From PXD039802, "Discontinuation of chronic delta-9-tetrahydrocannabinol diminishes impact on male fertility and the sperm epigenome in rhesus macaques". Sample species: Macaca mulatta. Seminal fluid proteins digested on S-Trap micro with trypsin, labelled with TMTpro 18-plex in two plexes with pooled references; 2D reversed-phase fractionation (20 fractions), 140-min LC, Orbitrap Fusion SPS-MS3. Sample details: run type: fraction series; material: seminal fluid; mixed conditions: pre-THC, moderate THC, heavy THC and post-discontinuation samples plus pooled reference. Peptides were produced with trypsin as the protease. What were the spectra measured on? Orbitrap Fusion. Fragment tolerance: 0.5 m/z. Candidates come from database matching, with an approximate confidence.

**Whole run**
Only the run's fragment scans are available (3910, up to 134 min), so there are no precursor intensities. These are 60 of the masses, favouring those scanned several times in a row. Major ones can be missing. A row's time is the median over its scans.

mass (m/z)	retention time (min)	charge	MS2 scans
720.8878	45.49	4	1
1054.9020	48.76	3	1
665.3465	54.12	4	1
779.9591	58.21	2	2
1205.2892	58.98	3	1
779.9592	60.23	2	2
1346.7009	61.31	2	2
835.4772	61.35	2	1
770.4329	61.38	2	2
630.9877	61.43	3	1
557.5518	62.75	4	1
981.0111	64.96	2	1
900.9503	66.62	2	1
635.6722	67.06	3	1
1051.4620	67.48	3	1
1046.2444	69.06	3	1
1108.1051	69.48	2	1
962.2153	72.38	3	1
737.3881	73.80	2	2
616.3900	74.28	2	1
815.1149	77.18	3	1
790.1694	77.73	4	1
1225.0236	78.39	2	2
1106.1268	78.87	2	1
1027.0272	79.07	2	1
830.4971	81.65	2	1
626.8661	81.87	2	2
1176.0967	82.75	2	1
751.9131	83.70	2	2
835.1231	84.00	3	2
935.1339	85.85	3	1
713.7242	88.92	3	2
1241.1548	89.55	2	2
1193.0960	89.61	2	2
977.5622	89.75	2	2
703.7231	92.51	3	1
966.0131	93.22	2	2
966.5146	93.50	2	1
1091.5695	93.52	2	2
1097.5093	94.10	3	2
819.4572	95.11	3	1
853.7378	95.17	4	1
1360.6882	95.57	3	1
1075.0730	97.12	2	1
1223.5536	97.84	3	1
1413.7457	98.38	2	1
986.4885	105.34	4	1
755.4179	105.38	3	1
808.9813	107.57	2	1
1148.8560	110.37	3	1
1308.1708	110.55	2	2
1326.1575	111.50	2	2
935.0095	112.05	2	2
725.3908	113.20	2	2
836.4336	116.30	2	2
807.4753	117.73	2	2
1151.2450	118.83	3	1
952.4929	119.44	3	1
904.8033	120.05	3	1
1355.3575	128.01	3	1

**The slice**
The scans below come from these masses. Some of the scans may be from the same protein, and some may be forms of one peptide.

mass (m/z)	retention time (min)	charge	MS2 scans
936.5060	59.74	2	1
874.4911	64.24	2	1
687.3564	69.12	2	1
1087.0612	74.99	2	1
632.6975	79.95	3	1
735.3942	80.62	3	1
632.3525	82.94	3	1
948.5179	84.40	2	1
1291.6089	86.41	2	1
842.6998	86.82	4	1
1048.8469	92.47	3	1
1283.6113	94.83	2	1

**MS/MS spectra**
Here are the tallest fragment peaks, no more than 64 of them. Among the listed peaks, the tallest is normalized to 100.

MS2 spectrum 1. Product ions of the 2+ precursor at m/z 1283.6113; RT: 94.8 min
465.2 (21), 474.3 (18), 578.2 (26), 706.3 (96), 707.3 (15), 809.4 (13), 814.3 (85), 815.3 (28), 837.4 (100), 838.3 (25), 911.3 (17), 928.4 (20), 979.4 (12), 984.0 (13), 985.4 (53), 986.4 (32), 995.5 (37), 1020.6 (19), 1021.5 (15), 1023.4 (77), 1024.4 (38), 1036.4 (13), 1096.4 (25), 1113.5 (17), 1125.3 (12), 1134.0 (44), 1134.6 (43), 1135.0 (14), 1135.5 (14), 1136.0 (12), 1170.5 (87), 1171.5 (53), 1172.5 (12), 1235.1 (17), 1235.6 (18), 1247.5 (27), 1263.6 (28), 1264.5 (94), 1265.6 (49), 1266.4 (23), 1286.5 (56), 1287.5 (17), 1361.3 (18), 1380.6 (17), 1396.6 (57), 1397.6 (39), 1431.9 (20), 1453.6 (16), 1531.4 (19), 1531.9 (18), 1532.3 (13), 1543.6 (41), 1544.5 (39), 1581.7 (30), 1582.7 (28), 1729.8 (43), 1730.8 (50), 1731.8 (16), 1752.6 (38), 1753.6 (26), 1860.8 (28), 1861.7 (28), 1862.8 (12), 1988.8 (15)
Potential peptides:
- (+304.21)-C(+57.02)IQMWFDPAQGNPNEEVAR (prob. 0.99)
Source protein: Folate receptor alpha (FOLR1, F7BP60)
Annotation: 837.4 b4, 706.3 b3, 1264.5 y12-NH3, 1170.5 b6, 814.3 y7, 1023.4 b5, 1396.6 y13, 1171.5 b6 13C, 985.4 y9, 1730.8 y15 13C, 1265.6 y12-NH3 13C, 1729.8 y15, 1543.6 y14, 1397.6 y13 13C, 1544.5 y14 13C, 1024.4 b5 13C, 1752.6 b12, 986.4 y9 13C, 1581.7 b10, 1582.7 b10 13C, 1861.7 y16 13C, 1860.8 y16, 1263.6 y12-H2O, 815.3 y7 13C, 578.2 b2, 1753.6 b12 13C, 1096.4 y10-NH3, 838.3 b4 13C, 465.2 b1, 928.4 y8, 474.3 y4, 911.3 y8-NH3, 1113.5 y10, 1453.6 b9, 1988.8 y17, 707.3 b3 13C, 809.4 a4

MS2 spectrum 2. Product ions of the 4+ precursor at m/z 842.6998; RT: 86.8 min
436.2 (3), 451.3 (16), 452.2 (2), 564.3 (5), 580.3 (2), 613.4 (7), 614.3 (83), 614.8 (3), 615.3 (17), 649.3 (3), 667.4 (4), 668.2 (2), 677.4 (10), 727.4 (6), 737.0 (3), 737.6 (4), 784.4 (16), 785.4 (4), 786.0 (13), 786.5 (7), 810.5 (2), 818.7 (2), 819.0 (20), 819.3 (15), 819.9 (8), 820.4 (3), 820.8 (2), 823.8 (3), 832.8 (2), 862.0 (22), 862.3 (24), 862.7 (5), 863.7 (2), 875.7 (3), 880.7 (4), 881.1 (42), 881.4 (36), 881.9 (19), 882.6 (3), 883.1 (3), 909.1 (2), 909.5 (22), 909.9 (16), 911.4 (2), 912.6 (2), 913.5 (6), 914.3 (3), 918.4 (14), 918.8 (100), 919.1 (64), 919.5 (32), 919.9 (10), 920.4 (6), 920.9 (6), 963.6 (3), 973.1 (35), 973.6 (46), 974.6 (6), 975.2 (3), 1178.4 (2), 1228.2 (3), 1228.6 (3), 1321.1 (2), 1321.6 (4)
Potential peptides:
- (+304.21)-C(+57.02)DFGEFK(+304.21)NLIIPPSYLTSINQM(+15.99)R (prob. 0.90)
Source protein: Diacylglycerol kinase (DGKE, G7NHQ2)
Annotation: 973.6 b11^2+, 881.1 y20^3+ or y15^2+, 862.3 y19^3+, 784.4 b4, 819.3 y18^3+, 677.4 y5, 913.5 b5, 727.4 b3, 564.3 y4, 785.4 b4 13C, 1228.6 y10, 1228.2 y18^2+, 914.3 b5 13C, 580.3 b2

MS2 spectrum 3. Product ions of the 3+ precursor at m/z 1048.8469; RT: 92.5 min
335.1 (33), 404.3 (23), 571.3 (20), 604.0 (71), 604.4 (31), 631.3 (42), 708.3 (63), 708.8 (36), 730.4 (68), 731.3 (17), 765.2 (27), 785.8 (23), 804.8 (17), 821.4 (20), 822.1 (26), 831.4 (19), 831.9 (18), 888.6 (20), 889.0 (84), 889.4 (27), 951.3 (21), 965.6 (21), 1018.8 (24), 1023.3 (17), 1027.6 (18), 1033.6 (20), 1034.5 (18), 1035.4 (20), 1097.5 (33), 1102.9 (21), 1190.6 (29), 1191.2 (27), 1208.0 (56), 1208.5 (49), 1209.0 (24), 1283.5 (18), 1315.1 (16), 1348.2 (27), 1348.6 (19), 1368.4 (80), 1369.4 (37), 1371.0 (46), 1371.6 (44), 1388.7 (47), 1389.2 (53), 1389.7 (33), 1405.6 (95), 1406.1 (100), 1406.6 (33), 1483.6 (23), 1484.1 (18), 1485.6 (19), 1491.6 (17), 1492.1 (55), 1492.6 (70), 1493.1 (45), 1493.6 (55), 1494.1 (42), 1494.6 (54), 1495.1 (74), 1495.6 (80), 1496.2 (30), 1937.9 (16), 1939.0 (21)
Potential peptides:
- (+304.21)-VLNVPLC(+57.02)K(+304.21)EDC(+57.02)EQWWEDC(+57.02)R (prob. 0.99)
Source protein: Folate receptor alpha (FOLR1, F7BP60)
Annotation: 1406.1 b17^2+, 889.0 b10^2+, 1368.4 y9, 730.4 b4, 1208.0 y15^2+, 1208.5 y8, 1371.0 y18^2+, 631.3 b3, 1369.4 y9 13C, 1097.5 b13^2+, 335.1 y2, 1190.6 b14^2+, 765.2 y5, 1348.2 b16^2+, 404.3 b1, 1483.6 y10, 1102.9 y13^2+, 951.3 y6, 1033.6 b12^2+, 1485.6 b18^2+, 831.4 b9^2+, 1283.5 b15^2+, 1023.3 y12^2+, 731.3 b4 13C

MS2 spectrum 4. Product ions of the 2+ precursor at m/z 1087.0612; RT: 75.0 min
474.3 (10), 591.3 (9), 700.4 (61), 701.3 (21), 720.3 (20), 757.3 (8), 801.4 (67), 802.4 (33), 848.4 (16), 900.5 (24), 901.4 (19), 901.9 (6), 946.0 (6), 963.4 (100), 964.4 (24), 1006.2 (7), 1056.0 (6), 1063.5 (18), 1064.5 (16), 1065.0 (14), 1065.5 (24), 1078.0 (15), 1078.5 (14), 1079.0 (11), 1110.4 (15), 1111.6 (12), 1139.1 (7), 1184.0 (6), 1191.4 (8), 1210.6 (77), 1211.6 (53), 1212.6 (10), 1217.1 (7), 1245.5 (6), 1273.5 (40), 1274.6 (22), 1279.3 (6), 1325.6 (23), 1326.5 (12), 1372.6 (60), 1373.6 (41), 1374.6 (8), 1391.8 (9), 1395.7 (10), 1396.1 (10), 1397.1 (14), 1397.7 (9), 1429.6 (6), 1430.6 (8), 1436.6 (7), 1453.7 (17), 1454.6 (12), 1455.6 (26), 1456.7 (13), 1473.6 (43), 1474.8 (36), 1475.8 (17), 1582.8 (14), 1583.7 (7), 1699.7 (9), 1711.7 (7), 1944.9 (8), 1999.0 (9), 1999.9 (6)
Potential peptides:
- (+304.21)-GTQEQDFYVTPETVVR (prob. 0.99)
Source protein: Serpin family A member 5 (SERPINA5, A0A5F8AF89)
Annotation: 963.4 b6, 1210.6 y10, 801.4 y7, 700.4 y6, 1372.6 b9, 1211.6 y10 13C, 1473.6 b10, 1373.6 b9 13C, 1273.5 b8, 1474.8 b10 13C, 802.4 y7 13C, 1455.6 b10-H2O, 900.5 y8, 964.4 b6 13C, 1325.6 y11, 1274.6 b8 13C, 701.3 y6 13C, 720.3 b4, 1063.5 y9, 1453.7 y12, 848.4 b5, 1110.4 b7, 1078.0 parent-H2O^2+, 1582.8 y13, 1456.7 b10-H2O 13C, 1111.6 b7 13C, 1326.5 y11 13C, 1454.6 y12 13C, 474.3 y4, 1999.0 b15, 591.3 b3, 1699.7 b12, 1436.6 y12-NH3, 1583.7 y13 13C, 1245.5 a8, 1999.9 b15 13C

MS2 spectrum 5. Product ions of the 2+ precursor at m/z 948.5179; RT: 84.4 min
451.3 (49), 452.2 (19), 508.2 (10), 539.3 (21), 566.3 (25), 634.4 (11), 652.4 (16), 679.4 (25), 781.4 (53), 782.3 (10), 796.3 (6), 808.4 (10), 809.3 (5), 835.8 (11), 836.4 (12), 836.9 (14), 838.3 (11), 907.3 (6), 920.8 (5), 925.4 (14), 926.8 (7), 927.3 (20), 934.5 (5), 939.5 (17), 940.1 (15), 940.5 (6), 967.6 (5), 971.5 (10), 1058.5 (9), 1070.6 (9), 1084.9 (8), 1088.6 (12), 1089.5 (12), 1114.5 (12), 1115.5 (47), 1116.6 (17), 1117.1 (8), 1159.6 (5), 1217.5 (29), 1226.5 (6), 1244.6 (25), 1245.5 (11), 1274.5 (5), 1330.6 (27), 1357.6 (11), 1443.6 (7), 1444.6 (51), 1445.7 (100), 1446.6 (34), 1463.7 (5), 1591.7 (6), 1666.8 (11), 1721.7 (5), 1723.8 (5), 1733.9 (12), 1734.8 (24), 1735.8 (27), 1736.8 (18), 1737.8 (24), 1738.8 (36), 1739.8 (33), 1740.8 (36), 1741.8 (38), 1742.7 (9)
Potential peptides:
- (+304.21)-FSIEGSYQ(+0.98)LDK(+304.21) (prob. 0.99)
Source protein: Serpin family A member 5 (SERPINA5, A0A5F8AF89)
Annotation: 1445.7 b10, 781.4 b4, 1444.6 y10, 451.3 y1, 1115.5 y7, 1446.6 b10 13C, 1217.5 b8, 1330.6 b9, 1244.6 y8, 679.4 y3 or y9^2+, 566.3 y2, 539.3 b2, 452.2 b1, 939.5 parent-H2O^2+, 1116.6 y7 13C, 652.4 b3, 925.4 b6, 1088.6 b7, 1357.6 y9, 1245.5 y8 13C, 838.3 b5, 634.4 b3-H2O, 808.4 y4, 971.5 y5, 782.3 b4 13C, 1070.6 b7-H2O, 1058.5 y6, 1226.5 y8-H2O, 907.3 b6-H2O, 809.3 y4 13C

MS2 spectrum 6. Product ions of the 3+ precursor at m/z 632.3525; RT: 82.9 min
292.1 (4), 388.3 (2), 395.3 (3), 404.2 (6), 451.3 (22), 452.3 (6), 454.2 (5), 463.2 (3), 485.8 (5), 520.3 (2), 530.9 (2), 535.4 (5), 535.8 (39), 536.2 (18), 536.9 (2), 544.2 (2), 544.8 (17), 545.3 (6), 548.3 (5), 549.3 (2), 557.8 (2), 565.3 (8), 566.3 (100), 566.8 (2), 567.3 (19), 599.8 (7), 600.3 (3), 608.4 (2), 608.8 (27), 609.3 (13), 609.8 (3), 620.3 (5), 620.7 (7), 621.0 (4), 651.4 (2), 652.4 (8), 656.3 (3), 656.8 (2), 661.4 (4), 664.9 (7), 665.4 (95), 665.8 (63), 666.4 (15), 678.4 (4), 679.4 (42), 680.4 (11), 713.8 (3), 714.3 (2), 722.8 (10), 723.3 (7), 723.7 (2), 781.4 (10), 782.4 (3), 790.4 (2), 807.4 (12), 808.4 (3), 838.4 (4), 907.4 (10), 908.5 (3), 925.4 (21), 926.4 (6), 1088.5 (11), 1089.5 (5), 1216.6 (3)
Compared with scan 5, this peptide measures about 0.99 Da lighter. Shared peaks include scan 5's b3, b4, b5, b6, b7, y1 and y2.
Potential peptides:
- (+304.21)-FSIEGSYQLDK(+304.21) (prob. 0.98)
Source protein: Serpin family A member 5 (SERPINA5, A0A5F8AF89)
Annotation: 566.3 y2, 665.4 b9^2+, 679.4 y3, 535.8 b7-H2O^2+, 608.8 b8^2+, 451.3 y1, 925.4 b6, 544.8 b7^2+, 807.4 y4, 1088.5 b7, 680.4 y3 13C, 907.4 b6-H2O, 722.8 b10^2+ or y10^2+, 781.4 b4, 652.4 b3, 599.8 b8-H2O^2+, 926.4 b6 13C, 404.2 y4^2+, 1089.5 b7 13C, 548.3 y2-H2O, 454.2 b6-H2O^2+, 485.8 y5^2+, 838.4 b5, 661.4 y3-H2O, 808.4 y4 13C, 656.3 b9-H2O^2+, 1216.6 b8, 463.2 b6^2+, 782.4 b4 13C, 908.5 b6-H2O 13C, 790.4 y4-NH3, 557.8 y7^2+, 520.3 y6-H2O^2+

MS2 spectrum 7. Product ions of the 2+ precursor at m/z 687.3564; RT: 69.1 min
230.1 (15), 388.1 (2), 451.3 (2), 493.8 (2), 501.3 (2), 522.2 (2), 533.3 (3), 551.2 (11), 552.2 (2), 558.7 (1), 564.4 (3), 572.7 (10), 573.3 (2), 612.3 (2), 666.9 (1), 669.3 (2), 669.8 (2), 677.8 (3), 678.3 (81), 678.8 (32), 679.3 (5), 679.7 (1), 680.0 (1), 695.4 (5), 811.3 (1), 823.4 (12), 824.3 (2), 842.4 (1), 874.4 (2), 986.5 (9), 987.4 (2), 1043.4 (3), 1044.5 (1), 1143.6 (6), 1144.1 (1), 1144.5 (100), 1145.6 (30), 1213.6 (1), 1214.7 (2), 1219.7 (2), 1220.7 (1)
Potential peptides:
- (+304.21)-NYLQYGTPN (prob. 0.99)
Source protein: Defensin beta 129 (DEFB129, A0A5F7ZCK1)
Annotation: 1144.5 b7, 678.3 parent-H2O^2+, 1145.6 b7 13C, 230.1 y2, 823.4 b4, 551.2 y5, 986.5 b5, 695.4 b3, 564.4 b2-H2O, 533.3 y5-H2O, 1043.4 b6, 987.4 b5 13C, 824.3 b4 13C, 388.1 y4, 552.2 y5 13C, 1044.5 b6 13C

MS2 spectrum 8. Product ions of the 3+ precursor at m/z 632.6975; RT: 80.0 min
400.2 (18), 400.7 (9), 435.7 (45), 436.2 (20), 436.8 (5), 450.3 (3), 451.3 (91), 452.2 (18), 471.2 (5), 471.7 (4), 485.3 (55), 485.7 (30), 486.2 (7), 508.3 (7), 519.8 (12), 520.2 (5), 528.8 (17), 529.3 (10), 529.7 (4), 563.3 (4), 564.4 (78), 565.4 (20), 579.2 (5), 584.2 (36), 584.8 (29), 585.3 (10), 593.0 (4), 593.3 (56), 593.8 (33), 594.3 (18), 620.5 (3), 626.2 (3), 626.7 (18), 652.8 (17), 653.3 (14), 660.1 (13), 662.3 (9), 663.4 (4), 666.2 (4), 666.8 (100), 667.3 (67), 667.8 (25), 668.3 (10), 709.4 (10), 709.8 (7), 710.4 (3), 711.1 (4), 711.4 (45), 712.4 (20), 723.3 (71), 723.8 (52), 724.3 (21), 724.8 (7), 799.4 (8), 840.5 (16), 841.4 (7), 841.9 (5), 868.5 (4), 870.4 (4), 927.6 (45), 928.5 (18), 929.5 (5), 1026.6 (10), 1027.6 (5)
Potential peptides:
- (+304.21)-EVEHAVSEFIK(+304.21) (prob. 0.99)
Source protein: Beta-galactosidase (GLB1L3, I0FGL5)
Annotation: 666.8 b9^2+, 451.3 y1, 564.4 y2, 723.3 b10^2+, 593.3 b8^2+, 485.3 b6^2+, 711.4 y3, 927.6 y5, 435.7 b5^2+, 565.4 y2 13C, 712.4 y3 13C, 400.2 b4^2+, 928.5 y5 13C, 626.7 parent-H2O^3+, 452.2 y1 13C, 528.8 b7^2+, 840.5 y4, 519.8 b7-H2O^2+, 1026.6 y6, 662.3 b3, 799.4 b4, 841.4 y4 13C, 1027.6 y6 13C, 870.4 b5, 663.4 b3 13C

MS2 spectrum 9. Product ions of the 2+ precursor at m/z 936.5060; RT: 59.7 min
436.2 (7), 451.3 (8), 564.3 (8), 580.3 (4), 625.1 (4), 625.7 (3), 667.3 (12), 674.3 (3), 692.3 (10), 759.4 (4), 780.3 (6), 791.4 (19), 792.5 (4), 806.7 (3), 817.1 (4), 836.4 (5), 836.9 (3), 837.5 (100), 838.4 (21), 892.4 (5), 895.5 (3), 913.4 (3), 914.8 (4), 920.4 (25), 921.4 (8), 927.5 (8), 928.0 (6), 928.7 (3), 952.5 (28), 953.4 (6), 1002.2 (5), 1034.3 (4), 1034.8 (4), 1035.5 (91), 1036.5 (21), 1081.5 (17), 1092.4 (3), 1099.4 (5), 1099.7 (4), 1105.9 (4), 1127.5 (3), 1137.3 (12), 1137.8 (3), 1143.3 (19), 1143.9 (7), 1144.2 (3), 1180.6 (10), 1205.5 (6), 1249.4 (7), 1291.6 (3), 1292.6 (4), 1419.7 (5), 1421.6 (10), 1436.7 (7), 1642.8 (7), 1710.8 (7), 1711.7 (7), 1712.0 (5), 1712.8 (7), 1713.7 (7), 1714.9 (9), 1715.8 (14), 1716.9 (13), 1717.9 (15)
Potential peptides:
- (+304.21)-MQQVEN(+0.98)GLSEK(+304.21) (prob. 0.99)
Source protein: Serpin family A member 5 (SERPINA5, A0A5F8AF89)
Annotation: 837.5 y5, 1035.5 b6, 952.5 y6, 920.4 b5, 1036.5 b6 13C, 838.4 y5 13C, 791.4 b4, 1081.5 y7, 667.3 y3, 1180.6 y8, 1421.6 b10, 692.3 b3, 921.4 b5 13C, 451.3 y1, 927.5 parent-H2O^2+, 564.3 b2, 1436.7 y10, 436.2 b1, 1205.5 b8, 953.4 y6 13C, 780.3 y4, 1419.7 y10-NH3, 792.5 b4 13C, 580.3 y2, 1292.6 b9, 1291.6 y9-NH3, 1092.4 b7, 674.3 b3-H2O

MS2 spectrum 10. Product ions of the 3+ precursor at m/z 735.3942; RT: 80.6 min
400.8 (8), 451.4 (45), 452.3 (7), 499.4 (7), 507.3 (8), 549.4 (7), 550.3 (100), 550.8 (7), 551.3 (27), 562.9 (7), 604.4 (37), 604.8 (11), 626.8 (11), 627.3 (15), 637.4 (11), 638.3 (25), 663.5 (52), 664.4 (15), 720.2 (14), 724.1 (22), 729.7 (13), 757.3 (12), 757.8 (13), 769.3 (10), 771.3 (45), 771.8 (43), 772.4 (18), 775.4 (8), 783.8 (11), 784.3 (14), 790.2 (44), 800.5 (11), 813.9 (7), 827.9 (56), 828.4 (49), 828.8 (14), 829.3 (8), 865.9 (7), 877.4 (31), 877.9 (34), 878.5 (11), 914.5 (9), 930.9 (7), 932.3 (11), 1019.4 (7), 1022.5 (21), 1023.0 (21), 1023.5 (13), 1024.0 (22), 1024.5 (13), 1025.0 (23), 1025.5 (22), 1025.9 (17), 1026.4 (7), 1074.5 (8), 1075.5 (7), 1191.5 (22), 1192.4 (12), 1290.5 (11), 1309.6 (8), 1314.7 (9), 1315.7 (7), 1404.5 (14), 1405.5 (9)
Potential peptides:
- (+304.21)-AFDMYSGDVNHLVK(+304.21) (prob. 0.99)
Source protein: FAM3 metabolism regulating signaling molecule D (FAM3D, A0A5F7ZB60)
Annotation: 550.3 y2, 827.9 b12^2+, 663.5 y3, 451.4 y1, 771.3 b11^2+, 877.4 b13^2+, 638.3 b3, 1191.5 b8, 664.4 y3 13C, 1404.5 b10, 784.3 y11^2+, 729.7 parent-H2O^3+, 1192.4 b8 13C, 932.3 b5, 1290.5 b9, 800.5 y4, 769.3 b4, 1405.5 b10 13C, 914.5 y5 or b5-H2O, 507.3 y6^2+, 400.8 y4^2+, 452.3 y1 13C, 1019.4 b6

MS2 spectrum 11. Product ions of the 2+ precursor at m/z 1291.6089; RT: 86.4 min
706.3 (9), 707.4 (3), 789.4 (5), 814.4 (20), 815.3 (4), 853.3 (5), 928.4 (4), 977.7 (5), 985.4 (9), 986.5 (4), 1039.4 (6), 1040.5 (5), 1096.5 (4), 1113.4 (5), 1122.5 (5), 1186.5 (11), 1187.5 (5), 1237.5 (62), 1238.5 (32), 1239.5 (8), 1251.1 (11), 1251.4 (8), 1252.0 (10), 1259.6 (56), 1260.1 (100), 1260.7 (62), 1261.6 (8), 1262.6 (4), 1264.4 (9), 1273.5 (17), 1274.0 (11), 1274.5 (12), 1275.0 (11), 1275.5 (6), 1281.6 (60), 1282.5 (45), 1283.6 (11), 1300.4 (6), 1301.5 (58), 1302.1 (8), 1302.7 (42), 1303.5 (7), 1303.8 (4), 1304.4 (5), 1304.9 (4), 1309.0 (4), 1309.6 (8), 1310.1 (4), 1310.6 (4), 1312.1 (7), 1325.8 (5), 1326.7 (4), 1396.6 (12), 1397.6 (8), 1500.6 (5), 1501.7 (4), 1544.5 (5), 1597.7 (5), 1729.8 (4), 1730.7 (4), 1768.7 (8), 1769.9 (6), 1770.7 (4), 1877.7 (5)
Against scan 1, the neutral mass is about 16.00 Da heavier. The peaks in common include that scan's b3, y7, y8, y9, y10, y13 and y15. Moved by the same mass: scan 1's b4 to 853.3, b5 to 1039.4, b6 to 1186.5, b10 to 1597.7, b12 to 1768.7.
Potential peptides:
- (+304.21)-C(+57.02)IQM(+15.99)WFDPAQGNPNEEVAR (prob. 0.99)
Source protein: Folate receptor alpha (FOLR1, F7BP60)
Annotation: 1281.6 y12, 1301.5 b7, 814.4 y7, 1273.5 a7, 1396.6 y13, 1186.5 b6, 985.4 y9, 706.3 b3, 1397.6 y13 13C, 1768.7 b12, 1039.4 b5, 1187.5 b6 13C, 853.3 b4, 1040.5 b5 13C, 1597.7 b10, 1113.4 y10, 986.5 y9 13C, 815.3 y7 13C, 928.4 y8, 1729.8 y15, 1730.7 y15 13C, 707.4 b3 13C

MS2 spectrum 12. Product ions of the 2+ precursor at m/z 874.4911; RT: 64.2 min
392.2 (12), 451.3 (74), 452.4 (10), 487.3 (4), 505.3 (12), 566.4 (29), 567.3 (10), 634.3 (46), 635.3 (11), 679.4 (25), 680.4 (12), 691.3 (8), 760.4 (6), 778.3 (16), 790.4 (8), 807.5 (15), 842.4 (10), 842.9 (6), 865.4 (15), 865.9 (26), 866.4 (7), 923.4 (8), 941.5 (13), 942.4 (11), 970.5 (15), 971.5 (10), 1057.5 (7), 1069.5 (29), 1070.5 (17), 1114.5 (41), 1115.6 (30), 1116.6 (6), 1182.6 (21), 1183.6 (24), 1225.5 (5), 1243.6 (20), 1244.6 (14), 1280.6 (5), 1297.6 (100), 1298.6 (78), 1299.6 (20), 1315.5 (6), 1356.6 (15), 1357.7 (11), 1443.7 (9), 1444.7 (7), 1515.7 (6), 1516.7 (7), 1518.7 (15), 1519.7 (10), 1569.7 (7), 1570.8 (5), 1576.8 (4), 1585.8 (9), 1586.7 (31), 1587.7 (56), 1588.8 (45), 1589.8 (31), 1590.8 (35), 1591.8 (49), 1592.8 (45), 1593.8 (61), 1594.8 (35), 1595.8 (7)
Against scan 6, this peptide measures about 147.07 Da lighter. Shared peaks include scan 6's y1, y2, y3 and y4. Moved by the same mass: scan 6's b3 to 505.3 (b2 here), b4 to 634.3 (b3 here), b5 to 691.3 (b4 here), b6 to 778.3 (b5 here), b7 to 941.5 (b6 here).
Potential peptides:
- (+304.21)-SIEGSYQLDK(+304.21) (prob. 0.99)
Source protein: Serpin family A member 5 (SERPINA5, A0A5F8AF89)
Annotation: 1297.6 b9, 1298.6 b9 13C, 451.3 y1, 634.3 b3, 1114.5 y7, 1115.6 y7 13C, 1069.5 b7, 566.4 y2, 679.4 y3, 1182.6 b8, 1243.6 y8, 1070.5 b7 13C, 778.3 b5, 865.4 parent-H2O^2+, 807.5 y4, 970.5 y5, 1356.6 y9, 1244.6 y8 13C, 941.5 b6, 392.2 b1, 505.3 b2, 680.4 y3 13C, 635.3 b3 13C, 1357.7 y9 13C, 452.4 y1 13C, 971.5 y5 13C, 567.3 y2 13C, 691.3 b4, 790.4 y4-NH3, 923.4 b6-H2O, 1057.5 y6, 760.4 b5-H2O, 1225.5 y8-H2O, 1280.6 b9-NH3, 487.3 b2-H2O

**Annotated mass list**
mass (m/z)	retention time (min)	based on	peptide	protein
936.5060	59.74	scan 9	(+304.21)-MQQVEN(+0.98)GLSEK(+304.21)	SERPINA5
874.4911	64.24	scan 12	(+304.21)-SIEGSYQLDK(+304.21)	SERPINA5
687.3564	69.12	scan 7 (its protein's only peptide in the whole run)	(+304.21)-NYLQYGTPN	DEFB129 (rests on one peptide)
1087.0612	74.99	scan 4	(+304.21)-GTQEQDFYVTPETVVR	SERPINA5
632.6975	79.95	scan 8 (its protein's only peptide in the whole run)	(+304.21)-EVEHAVSEFIK(+304.21)	GLB1L3 (rests on one peptide)
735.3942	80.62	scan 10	(+304.21)-AFDMYSGDVNHLVK(+304.21)	FAM3D
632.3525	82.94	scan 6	(+304.21)-FSIEGSYQLDK(+304.21)	SERPINA5
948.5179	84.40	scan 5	(+304.21)-FSIEGSYQ(+0.98)LDK(+304.21)	SERPINA5
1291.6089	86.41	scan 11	(+304.21)-C(+57.02)IQM(+15.99)WFDPAQGNPNEEVAR	FOLR1
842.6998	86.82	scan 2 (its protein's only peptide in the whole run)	(+304.21)-C(+57.02)DFGEFK(+304.21)NLIIPPSYLTSINQM(+15.99)R	DGKE (rests on one peptide)
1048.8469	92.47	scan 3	(+304.21)-VLNVPLC(+57.02)K(+304.21)EDC(+57.02)EQWWEDC(+57.02)R	FOLR1
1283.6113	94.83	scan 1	(+304.21)-C(+57.02)IQMWFDPAQGNPNEEVAR	FOLR1

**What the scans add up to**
- Scans 1, 3 and 11: 2 peptides of Folate receptor alpha (FOLR1, F7BP60). These scans cover residues 129-147 and 209-227 of its 257 residues.
- Scans 4, 5, 6, 9 and 12: 4 peptides of Serpin family A member 5 (SERPINA5, A0A5F8AF89). These scans cover residues 320-335, 378-388 and 409-419 of its 1039 residues.